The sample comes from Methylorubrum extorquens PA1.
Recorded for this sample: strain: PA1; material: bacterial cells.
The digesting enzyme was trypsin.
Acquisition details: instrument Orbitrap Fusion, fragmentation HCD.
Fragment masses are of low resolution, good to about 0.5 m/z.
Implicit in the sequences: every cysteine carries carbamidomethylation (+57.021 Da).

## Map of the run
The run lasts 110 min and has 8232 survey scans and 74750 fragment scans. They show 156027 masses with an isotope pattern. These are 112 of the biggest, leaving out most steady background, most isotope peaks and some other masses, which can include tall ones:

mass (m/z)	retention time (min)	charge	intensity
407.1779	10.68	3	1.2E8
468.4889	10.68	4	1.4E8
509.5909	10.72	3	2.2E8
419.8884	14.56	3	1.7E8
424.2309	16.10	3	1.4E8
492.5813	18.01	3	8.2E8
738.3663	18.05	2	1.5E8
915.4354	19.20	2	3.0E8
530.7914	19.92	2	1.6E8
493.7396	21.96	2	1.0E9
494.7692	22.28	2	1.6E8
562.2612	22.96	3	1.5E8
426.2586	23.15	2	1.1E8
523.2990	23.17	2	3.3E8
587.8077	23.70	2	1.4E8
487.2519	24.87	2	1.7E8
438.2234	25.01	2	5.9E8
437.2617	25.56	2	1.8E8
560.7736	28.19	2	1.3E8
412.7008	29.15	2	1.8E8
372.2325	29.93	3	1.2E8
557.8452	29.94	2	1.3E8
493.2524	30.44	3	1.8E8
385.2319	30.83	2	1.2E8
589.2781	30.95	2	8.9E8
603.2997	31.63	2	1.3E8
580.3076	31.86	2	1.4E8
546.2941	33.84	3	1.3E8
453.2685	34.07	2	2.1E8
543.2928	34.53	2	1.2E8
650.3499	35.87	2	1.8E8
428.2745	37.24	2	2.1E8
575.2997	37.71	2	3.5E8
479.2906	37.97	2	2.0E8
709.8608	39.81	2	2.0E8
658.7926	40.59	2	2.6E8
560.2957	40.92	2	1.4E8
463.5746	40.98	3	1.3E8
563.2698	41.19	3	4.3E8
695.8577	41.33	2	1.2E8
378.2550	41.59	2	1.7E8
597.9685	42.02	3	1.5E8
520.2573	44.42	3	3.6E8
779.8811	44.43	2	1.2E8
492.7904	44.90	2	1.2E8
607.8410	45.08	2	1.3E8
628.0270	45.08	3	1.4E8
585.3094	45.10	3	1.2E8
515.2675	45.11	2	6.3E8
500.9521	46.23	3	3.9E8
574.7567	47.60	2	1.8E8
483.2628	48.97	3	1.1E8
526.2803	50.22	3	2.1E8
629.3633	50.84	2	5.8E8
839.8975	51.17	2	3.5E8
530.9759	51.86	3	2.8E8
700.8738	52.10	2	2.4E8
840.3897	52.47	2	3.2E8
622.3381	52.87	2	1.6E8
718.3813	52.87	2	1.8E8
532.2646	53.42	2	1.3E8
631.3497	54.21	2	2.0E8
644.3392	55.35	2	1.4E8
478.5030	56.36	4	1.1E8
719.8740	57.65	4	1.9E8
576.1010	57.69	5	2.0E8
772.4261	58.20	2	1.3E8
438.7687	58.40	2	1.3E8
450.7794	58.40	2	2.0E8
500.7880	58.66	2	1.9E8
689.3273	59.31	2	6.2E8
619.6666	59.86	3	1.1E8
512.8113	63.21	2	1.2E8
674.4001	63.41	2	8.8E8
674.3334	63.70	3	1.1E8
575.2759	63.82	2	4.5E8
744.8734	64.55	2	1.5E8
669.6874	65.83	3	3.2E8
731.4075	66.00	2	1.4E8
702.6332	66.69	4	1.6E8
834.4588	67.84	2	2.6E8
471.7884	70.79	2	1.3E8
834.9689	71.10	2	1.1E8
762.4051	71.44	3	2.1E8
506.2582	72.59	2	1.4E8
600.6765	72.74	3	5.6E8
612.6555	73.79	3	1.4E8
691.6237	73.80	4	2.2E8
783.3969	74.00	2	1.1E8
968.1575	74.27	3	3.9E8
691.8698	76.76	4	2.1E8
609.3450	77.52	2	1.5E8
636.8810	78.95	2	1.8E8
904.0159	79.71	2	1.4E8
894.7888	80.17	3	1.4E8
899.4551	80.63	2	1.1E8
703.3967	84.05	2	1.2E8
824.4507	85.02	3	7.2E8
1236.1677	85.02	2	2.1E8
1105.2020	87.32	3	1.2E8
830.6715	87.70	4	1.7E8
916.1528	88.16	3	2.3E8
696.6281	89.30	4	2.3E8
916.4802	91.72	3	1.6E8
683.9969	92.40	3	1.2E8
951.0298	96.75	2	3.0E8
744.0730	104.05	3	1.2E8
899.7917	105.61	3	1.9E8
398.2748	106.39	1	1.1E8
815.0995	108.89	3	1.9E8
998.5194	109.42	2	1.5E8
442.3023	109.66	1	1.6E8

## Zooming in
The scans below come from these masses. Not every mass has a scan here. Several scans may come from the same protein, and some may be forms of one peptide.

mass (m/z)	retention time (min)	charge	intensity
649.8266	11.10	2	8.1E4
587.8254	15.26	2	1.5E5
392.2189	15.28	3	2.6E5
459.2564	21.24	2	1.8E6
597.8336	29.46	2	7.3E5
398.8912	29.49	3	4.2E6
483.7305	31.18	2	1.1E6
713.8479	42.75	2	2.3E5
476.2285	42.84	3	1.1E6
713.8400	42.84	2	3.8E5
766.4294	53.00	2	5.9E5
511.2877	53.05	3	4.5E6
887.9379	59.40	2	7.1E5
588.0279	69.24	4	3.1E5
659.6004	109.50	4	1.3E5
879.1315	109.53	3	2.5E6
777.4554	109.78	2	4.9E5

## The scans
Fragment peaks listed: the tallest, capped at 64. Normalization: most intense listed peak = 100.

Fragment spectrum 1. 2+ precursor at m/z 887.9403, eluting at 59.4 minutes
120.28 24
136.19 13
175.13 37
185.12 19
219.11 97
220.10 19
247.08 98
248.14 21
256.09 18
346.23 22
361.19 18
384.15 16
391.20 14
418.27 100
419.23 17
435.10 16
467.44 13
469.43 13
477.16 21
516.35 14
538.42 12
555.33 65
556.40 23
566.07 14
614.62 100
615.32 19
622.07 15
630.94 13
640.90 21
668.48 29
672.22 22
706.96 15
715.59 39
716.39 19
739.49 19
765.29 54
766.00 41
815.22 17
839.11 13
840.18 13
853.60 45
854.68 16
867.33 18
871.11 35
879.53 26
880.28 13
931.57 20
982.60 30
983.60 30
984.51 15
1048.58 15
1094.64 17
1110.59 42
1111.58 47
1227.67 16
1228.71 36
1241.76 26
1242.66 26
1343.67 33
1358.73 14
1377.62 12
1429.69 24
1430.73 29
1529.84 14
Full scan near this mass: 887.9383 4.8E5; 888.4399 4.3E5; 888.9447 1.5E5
Fragment matches:
y1: 175.13
a2: 219.11
b2: 247.08
b3: 346.23
y2: 361.19
y3: 418.27
y3 M+1: 419.23
b5-H2O: 516.35
y4: 555.33
y4 M+1: 556.40
y5: 668.48
y12²⁺: 715.59
y6: 739.49
y13²⁺: 765.29
y7: 853.60
y7 M+1: 854.68
y8: 982.60
y9: 1110.59
y10: 1241.76
y10 M+1: 1242.66
y12: 1429.69
Rank 1: FVVSTMQENALHGWR
Probability correct: 0.99
Protein: WD40 repeat domain-containing protein (KEC54_13135, A0AAX3WLX4, Methylorubrum extorquens)

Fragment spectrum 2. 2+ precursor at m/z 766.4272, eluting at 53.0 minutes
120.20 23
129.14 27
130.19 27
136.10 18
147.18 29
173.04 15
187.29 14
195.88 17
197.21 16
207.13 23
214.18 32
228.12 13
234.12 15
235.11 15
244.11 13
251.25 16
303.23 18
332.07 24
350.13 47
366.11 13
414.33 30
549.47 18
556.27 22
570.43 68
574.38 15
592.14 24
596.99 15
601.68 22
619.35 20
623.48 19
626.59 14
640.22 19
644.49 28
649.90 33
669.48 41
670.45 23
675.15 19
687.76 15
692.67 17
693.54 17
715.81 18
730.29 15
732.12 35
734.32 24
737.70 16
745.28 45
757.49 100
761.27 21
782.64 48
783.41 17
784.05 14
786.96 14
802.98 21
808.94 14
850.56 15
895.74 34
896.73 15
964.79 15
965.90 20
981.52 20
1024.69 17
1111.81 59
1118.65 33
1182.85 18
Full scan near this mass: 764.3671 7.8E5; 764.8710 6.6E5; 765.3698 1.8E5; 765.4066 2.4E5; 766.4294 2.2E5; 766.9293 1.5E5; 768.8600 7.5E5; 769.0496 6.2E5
Fragment matches:
y1-H2O: 129.14
y1: 147.18
a2: 207.13
b2: 235.11
b3: 350.13
y4: 414.33
y5: 570.43
y11²⁺: 592.14
b6-H2O: 619.35
y6: 669.48
y6 M+1: 670.45
p-H2O²⁺: 757.49
y7: 782.64
y8: 895.74
y8 M+1: 896.73
y9: 1024.69
y10: 1111.81
b10: 1118.65
y11: 1182.85
Rank 1: FSDASELLVRPAVK
Probability correct: 0.99
Protein: WD40 repeat domain-containing protein (KEC54_13135, A0AAX3WLX4, Methylorubrum extorquens)

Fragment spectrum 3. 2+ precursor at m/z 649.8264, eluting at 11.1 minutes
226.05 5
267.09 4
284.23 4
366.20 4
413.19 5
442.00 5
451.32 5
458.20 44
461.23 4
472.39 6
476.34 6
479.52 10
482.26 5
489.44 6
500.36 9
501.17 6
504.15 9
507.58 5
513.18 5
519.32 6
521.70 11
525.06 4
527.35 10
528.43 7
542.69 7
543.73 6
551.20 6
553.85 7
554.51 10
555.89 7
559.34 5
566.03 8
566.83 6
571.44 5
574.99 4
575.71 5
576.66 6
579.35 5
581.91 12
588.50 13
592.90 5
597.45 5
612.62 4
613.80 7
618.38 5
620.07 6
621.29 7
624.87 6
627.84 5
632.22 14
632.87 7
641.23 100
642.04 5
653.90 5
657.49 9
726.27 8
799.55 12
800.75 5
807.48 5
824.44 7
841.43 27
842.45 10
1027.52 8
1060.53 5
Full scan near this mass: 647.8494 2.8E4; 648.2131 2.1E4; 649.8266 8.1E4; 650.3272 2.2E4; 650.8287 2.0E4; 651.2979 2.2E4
Fragment matches:
b2-NH3: 226.05
y4: 458.20
a4: 472.39
b4-H2O: 482.26
b4: 500.36
b5-H2O: 579.35
b5: 597.45
p-H2O²⁺: 641.23
b6: 726.27
y7: 799.55
y7 M+1: 800.75
b7-NH3: 824.44
b7: 841.43
b7 M+1: 842.45
b9: 1027.52
Rank 1: QNTRPEDVSPR
Probability correct: 0.98
Protein: Uncharacterized protein (KEC54_09160, A0AAX3WMQ6, Methylorubrum extorquens)

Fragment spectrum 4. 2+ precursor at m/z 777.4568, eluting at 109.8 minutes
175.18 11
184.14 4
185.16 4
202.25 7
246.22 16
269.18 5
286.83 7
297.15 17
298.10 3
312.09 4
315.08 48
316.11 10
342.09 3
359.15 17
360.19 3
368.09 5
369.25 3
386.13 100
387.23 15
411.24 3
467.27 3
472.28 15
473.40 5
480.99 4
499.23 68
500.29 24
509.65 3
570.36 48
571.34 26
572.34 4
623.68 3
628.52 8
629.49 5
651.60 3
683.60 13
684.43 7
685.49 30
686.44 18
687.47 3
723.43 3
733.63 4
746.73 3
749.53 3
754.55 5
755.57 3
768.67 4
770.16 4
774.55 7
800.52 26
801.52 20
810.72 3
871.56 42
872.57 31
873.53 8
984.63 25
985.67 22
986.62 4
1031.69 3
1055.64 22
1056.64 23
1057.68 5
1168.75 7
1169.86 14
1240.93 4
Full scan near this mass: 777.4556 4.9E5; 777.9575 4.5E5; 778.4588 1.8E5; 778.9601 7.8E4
Fragment matches:
y1: 175.18
b2-H2O: 184.14
b2: 202.25
y2: 246.22
b3-H2O: 297.15
b3: 315.08
y3: 359.15
y3 M+1: 360.19
b4: 386.13
b4 M+1: 387.23
y4: 472.28
y4 M+1: 473.40
b5: 499.23
b5 M+1: 500.29
b6: 570.36
y6: 628.52
b7: 683.60
b7 M+1: 684.43
y7: 685.49
b8: 754.55
p-H2O²⁺: 768.67
y8: 800.52
y9: 871.56
y10: 984.63
y11: 1055.64
y12: 1168.75
Rank 1: (+43.01)-GTLALALADGGVLLAR
Probability correct: 0.90
Protein: WD40 repeat domain-containing protein (KEC54_13135, A0AAX3WLX4, Methylorubrum extorquens)

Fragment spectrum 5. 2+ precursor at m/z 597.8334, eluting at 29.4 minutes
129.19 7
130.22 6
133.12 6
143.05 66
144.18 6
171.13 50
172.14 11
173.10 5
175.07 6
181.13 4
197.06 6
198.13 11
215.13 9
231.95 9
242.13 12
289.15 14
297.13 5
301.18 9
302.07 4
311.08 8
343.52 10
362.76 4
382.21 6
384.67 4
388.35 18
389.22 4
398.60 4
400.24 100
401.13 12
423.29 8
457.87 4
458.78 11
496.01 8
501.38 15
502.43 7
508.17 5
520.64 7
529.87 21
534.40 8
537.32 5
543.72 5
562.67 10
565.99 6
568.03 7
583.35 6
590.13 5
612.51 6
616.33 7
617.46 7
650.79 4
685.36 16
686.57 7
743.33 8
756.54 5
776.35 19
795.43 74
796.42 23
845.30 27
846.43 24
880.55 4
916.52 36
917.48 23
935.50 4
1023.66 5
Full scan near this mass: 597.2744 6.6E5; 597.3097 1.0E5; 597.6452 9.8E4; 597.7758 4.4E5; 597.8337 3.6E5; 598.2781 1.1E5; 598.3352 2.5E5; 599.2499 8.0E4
Fragment matches:
y1: 175.07
y2-NH3: 215.13
y2: 231.95
y4-H2O: 382.21
y7²⁺: 384.67
y4: 400.24
y4 M+1: 401.13
b5: 583.35
b7: 795.43
b7 M+1: 796.42
y8-NH3: 880.55
a9: 935.50
Rank 1: IALERPDPAGR
Probability correct: 0.95
Protein: Uncharacterized protein (BK022_21055, A0A1S1P1L5, Methylorubrum extorquens)

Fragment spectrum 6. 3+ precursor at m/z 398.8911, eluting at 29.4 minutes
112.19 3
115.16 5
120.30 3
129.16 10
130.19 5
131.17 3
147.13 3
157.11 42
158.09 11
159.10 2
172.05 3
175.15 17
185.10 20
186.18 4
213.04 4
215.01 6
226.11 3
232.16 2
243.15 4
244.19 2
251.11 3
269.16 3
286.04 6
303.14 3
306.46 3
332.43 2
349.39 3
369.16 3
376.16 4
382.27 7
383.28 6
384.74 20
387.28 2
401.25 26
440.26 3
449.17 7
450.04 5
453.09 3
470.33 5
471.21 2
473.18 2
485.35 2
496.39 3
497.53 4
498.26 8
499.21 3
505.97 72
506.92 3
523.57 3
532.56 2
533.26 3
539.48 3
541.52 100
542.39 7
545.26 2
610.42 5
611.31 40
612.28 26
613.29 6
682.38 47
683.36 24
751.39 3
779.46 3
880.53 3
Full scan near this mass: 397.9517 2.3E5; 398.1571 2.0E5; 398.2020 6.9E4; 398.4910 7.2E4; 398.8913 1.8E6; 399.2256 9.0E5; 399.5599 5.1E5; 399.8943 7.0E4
The same neutral mass as scan 5, in a different charge state and at about the same time. Shared peaks include that scan's y1, y2 and y7²⁺.
Fragment matches:
a2 or y1-H2O: 157.11
y1: 175.15
b2: 185.10
y2: 232.16
y3: 303.14
y7²⁺: 384.74
y8²⁺: 449.17
y5-NH3: 498.26
y5-NH3 M+1: 499.21
y9²⁺: 505.97
y10²⁺: 541.52
Rank 1: IALERPDPAGR
Probability correct: 0.99
Protein: Uncharacterized protein (BK022_21055, A0A1S1P1L5, Methylorubrum extorquens)

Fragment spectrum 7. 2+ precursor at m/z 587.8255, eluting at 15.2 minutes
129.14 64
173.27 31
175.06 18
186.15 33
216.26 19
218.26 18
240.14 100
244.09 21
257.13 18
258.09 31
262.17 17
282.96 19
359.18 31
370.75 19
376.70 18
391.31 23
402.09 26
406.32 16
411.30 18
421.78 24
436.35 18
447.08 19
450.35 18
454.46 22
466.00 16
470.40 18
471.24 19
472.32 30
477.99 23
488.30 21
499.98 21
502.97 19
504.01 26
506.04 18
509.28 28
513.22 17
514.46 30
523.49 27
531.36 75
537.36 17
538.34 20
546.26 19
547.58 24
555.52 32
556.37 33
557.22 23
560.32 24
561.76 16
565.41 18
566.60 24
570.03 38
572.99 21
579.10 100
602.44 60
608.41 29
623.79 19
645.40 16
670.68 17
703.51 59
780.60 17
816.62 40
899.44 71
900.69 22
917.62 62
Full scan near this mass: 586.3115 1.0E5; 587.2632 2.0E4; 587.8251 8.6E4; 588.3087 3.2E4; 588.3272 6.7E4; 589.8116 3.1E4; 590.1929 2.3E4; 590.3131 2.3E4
Fragment matches:
y1: 175.06
b2-H2O: 240.14
b2: 258.09
b3: 359.18
b4: 472.32
y10²⁺: 523.49
y5: 531.36
b5-NH3: 556.37
p-H2O²⁺: 579.10
y6: 602.44
y7: 703.51
y8: 816.62
y9: 917.62
Rank 1: EKTLTAPTTGR
Probability correct: 0.99
Protein: WD40 repeat domain-containing protein (KEC54_13135, A0AAX3WLX4, Methylorubrum extorquens)

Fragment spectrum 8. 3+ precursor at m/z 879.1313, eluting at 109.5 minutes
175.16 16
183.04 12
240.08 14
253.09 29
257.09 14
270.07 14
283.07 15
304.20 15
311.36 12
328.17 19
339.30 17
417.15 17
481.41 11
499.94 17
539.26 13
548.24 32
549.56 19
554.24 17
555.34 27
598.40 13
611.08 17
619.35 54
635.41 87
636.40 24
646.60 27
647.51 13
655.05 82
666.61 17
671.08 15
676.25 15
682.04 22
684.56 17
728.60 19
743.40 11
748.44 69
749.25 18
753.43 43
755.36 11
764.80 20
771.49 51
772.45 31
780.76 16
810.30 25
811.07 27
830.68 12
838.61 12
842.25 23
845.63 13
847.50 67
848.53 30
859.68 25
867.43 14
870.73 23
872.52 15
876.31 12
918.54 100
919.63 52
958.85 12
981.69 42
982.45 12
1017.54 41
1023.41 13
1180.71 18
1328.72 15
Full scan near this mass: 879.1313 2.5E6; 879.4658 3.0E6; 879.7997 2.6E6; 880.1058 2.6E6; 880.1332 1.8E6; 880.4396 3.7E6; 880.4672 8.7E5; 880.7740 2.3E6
Fragment matches:
y1: 175.16
b2: 270.07
y2: 304.20
a3: 339.30
y3: 417.15
y4: 548.24
b10²⁺: 555.34
b11²⁺: 619.35
y5: 635.41
y5 M+1: 636.40
b12²⁺: 655.05
b6: 684.56
b13²⁺: 728.60
a7: 743.40
y6: 748.44
y6 M+1: 749.25
b7-H2O: 753.43
b7: 771.49
b7 M+1: 772.45
b14²⁺: 810.30
y7: 847.50
y7 M+1: 848.53
b15²⁺: 859.68
y8: 918.54
y8 M+1: 919.63
b9: 981.69
y9: 1017.54
y10: 1180.71
Rank 1: IRPDAMSPLQQAFYVAVLSMIER
Probability correct: 0.99
Protein: Uncharacterized protein (BK022_21055, A0A1S1P1L5, Methylorubrum extorquens)

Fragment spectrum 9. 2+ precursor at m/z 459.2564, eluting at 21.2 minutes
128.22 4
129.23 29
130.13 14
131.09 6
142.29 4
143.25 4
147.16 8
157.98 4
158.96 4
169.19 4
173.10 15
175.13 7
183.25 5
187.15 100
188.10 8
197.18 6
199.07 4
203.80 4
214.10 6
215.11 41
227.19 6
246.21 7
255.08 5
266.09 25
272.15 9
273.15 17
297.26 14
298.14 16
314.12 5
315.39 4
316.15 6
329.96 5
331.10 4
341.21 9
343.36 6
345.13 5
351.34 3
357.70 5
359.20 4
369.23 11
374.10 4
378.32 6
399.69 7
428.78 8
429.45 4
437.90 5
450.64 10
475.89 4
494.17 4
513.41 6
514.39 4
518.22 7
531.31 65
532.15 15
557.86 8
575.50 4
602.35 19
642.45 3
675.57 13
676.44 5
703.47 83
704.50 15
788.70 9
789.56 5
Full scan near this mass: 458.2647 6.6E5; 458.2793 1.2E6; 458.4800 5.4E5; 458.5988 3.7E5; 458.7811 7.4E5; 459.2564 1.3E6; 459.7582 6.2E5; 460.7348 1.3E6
Against scan 7, the neutral mass is about 257.14 Da lighter. The peaks in common include scan 7's y1, y5, y6 and y7. Moved by the same mass: that scan's b4 to 215.11 (b2 here).
Fragment matches:
y1: 175.13
a2: 187.15
b2-H2O: 197.18
y2-H2O: 214.10
b2: 215.11
y5²⁺: 266.09
b3-H2O: 298.14
b4-H2O: 369.23
y5: 531.31
y5 M+1: 532.15
y6: 602.35
y7: 703.47
y7 M+1: 704.50
Rank 1: TLTAPTTGR
Probability correct: 0.95
Protein: WD40 repeat domain-containing protein (KEC54_13135, A0AAX3WLX4, Methylorubrum extorquens)

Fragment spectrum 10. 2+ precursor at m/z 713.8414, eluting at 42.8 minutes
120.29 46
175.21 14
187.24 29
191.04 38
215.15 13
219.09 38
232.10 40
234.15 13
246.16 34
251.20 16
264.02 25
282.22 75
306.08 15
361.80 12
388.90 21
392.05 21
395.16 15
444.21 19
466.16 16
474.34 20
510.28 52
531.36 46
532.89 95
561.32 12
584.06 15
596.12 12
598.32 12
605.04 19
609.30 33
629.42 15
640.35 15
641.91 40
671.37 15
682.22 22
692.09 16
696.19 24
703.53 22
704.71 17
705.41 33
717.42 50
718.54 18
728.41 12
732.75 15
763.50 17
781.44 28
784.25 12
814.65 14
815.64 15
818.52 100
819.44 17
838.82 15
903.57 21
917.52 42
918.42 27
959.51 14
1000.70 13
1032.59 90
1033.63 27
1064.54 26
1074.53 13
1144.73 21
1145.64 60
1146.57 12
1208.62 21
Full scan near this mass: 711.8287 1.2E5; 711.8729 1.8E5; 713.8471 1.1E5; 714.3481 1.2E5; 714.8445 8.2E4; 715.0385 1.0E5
Fragment matches:
y1: 175.21
y2-NH3: 215.15
y2: 232.10
b3: 282.22
b4: 395.16
y4: 444.21
b5: 510.28
y5: 531.36
b11²⁺: 598.32
b6: 609.30
y11²⁺: 641.91
y6: 717.42
y6 M+1: 718.54
y7: 818.52
y7 M+1: 819.44
y8: 917.52
y8 M+1: 918.42
y9: 1032.59
y9 M+1: 1033.63
y10: 1145.64
y10 M+1: 1146.57
Rank 1: GSHLDVTWSPDGR
Probability correct: 0.99
Protein: WD40 repeat domain-containing protein (KEC54_13135, A0AAX3WLX4, Methylorubrum extorquens)

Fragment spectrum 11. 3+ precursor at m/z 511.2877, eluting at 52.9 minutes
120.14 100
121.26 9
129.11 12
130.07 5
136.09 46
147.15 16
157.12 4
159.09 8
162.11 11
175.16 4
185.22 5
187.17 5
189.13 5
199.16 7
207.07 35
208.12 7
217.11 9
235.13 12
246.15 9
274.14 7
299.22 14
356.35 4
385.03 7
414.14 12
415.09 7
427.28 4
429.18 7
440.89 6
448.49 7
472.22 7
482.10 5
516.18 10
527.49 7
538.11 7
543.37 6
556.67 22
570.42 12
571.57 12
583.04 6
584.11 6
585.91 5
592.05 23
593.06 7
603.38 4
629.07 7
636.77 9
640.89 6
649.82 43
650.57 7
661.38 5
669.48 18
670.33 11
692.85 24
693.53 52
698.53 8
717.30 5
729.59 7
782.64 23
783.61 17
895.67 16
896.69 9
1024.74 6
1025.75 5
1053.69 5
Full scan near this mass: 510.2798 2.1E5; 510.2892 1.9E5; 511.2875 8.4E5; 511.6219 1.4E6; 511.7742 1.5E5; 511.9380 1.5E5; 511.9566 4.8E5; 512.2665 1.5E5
Same neutral mass as scan 2, at another charge and at about the same time. Shared peaks include that scan's b2, y1, y5, y6, y7, y8, y9 and y11²⁺.
Fragment matches:
F immonium: 120.14
y1-H2O: 129.11
y1: 147.15
y3²⁺: 159.09
a2: 207.07
b2-H2O: 217.11
b2: 235.13
y2: 246.15
y3-H2O or y8³⁺: 299.22
y8²⁺: 448.49
y10²⁺: 556.67
y5: 570.42
y11²⁺: 592.05
y12²⁺: 649.82
y6: 669.48
y13²⁺: 692.85
b13²⁺: 693.53
y7: 782.64
y8: 895.67
y8 M+1: 896.69
y9: 1024.74
y9 M+1: 1025.75
Rank 1: FSDASELLVRPAVK
Probability correct: 0.99
Protein: WD40 repeat domain-containing protein (KEC54_13135, A0AAX3WLX4, Methylorubrum extorquens)

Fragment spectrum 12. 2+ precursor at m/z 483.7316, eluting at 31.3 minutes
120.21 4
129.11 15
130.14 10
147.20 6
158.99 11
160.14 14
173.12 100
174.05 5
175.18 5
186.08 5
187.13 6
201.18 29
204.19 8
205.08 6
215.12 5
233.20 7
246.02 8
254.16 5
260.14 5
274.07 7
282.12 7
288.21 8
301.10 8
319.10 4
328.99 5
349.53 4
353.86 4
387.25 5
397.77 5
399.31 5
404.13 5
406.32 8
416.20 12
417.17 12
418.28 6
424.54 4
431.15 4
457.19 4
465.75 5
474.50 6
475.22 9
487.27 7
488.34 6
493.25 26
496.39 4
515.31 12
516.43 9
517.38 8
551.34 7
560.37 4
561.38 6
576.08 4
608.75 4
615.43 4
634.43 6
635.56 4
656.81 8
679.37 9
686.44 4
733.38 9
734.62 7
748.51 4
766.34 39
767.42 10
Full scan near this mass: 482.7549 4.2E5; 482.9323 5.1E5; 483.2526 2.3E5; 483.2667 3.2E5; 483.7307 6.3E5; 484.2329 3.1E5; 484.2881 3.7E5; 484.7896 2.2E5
Fragment matches:
y1-H2O: 129.11
y1: 147.20
a2: 173.12
y2-NH3: 187.13
b2: 201.18
y2: 204.19
a3: 260.14
b3: 288.21
y4: 406.32
y5: 493.25
b5: 561.38
y6: 679.37
y7: 766.34
y7 M+1: 767.42
Rank 1: SLSWSSDGK
Probability correct: 0.99
Protein: WD40 repeat domain-containing protein (KEC54_13135, A0AAX3WLX4, Methylorubrum extorquens)

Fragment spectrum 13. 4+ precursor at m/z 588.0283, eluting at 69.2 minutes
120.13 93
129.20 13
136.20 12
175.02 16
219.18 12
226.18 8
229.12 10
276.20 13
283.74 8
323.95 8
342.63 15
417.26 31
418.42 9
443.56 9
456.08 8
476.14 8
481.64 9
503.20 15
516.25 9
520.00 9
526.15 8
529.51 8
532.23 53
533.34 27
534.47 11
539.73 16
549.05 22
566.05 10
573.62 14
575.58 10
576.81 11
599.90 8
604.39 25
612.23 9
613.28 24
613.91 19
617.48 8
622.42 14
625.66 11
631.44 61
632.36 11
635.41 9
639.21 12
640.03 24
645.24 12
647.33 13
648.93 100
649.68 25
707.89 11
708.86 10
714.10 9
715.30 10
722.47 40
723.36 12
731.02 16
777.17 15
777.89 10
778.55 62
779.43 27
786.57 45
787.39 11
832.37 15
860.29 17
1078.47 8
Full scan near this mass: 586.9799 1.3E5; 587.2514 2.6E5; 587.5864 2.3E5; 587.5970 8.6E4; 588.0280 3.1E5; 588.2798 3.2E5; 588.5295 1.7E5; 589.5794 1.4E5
Fragment matches:
F immonium: 120.13
y1: 175.02
y3: 417.26
y3 M+1: 418.42
y4: 532.23
b10²⁺: 539.73
b6: 549.05
b11-H2O²⁺: 604.39
b11²⁺ or y5-H2O: 613.28
y5: 631.44
y5 M+1: 632.36
b17³⁺: 645.24
b12²⁺: 648.93
b13²⁺: 722.47
y6: 778.55
y6 M+1: 779.43
b14²⁺: 786.57
b15²⁺: 860.29
b10: 1078.47
Rank 1: EAHGPGERDEFAFQFVDLER
Probability correct: 0.99
Protein: Dihydrofolate reductase (dfrA, Q8KQF3, Methylorubrum extorquens)

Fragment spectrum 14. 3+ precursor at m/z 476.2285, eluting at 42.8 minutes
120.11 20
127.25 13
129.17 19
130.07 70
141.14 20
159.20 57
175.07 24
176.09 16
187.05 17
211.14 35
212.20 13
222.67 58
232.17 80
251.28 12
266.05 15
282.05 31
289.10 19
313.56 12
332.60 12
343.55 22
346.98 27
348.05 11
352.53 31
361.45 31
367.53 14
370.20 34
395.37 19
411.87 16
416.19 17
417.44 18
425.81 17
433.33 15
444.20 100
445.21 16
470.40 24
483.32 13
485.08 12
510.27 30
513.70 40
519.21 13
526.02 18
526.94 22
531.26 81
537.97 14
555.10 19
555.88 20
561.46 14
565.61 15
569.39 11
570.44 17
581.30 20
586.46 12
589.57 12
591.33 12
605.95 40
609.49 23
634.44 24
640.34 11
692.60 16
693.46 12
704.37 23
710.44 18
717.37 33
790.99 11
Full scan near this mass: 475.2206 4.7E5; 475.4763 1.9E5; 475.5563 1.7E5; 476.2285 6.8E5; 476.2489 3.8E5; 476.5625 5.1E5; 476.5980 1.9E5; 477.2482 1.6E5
The same neutral mass as scan 10, at another charge and at about the same time. The peaks in common include scan 10's b3, b5, y1, y2, y4, y5 and y6.
Fragment matches:
W immonium: 159.20
y1: 175.07
y4²⁺: 222.67
y2: 232.17
b3: 282.05
y4: 444.20
y4 M+1: 445.21
p-H2O³⁺: 470.40
b5: 510.27
y5: 531.26
b6-H2O: 591.33
b7: 710.44
y6: 717.37
Rank 1: GSHLDVTWSPDGR
Probability correct: 0.99
Protein: WD40 repeat domain-containing protein (KEC54_13135, A0AAX3WLX4, Methylorubrum extorquens)

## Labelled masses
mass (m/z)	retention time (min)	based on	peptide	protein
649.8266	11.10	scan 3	QNTRPEDVSPR	Uncharacterized protein (A0AAX3WMQ6)
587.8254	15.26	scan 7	EKTLTAPTTGR	WD40 repeat domain-containing protein (A0AAX3WLX4)
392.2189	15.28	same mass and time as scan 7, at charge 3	EKTLTAPTTGR	WD40 repeat domain-containing protein (A0AAX3WLX4)
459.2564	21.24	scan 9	TLTAPTTGR	WD40 repeat domain-containing protein (A0AAX3WLX4)
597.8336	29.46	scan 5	IALERPDPAGR	Uncharacterized protein (A0A1S1P1L5)
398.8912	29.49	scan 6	IALERPDPAGR	Uncharacterized protein (A0A1S1P1L5)
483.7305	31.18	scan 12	SLSWSSDGK	WD40 repeat domain-containing protein (A0AAX3WLX4)
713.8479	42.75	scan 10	GSHLDVTWSPDGR	WD40 repeat domain-containing protein (A0AAX3WLX4)
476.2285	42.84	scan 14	GSHLDVTWSPDGR	WD40 repeat domain-containing protein (A0AAX3WLX4)
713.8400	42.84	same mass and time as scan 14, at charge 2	GSHLDVTWSPDGR	WD40 repeat domain-containing protein (A0AAX3WLX4)
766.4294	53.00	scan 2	FSDASELLVRPAVK	WD40 repeat domain-containing protein (A0AAX3WLX4)
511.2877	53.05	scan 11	FSDASELLVRPAVK	WD40 repeat domain-containing protein (A0AAX3WLX4)
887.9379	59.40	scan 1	FVVSTMQENALHGWR	WD40 repeat domain-containing protein (A0AAX3WLX4)
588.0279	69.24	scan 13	EAHGPGERDEFAFQFVDLER	dfrA
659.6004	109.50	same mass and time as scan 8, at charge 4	IRPDAMSPLQQAFYVAVLSMIER	Uncharacterized protein (A0A1S1P1L5)
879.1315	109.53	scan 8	IRPDAMSPLQQAFYVAVLSMIER	Uncharacterized protein (A0A1S1P1L5)
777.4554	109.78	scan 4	(+43.01)-GTLALALADGGVLLAR	WD40 repeat domain-containing protein (A0AAX3WLX4)

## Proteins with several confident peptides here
- Scans 1, 2, 4, 7, 9, 10, 11, 12 and 14: 7 peptides of WD40 repeat domain-containing protein (KEC54_13135, A0AAX3WLX4, Methylorubrum extorquens). These scans cover residues 29-44, 127-137, 174-201, 220-228 and 290-303 of its 335 residues.
- Scans 5, 6 and 8: 2 peptides of Uncharacterized protein (BK022_21055, A0A1S1P1L5, Methylorubrum extorquens). These scans cover residues 33-43 and 58-80 of its 93 residues.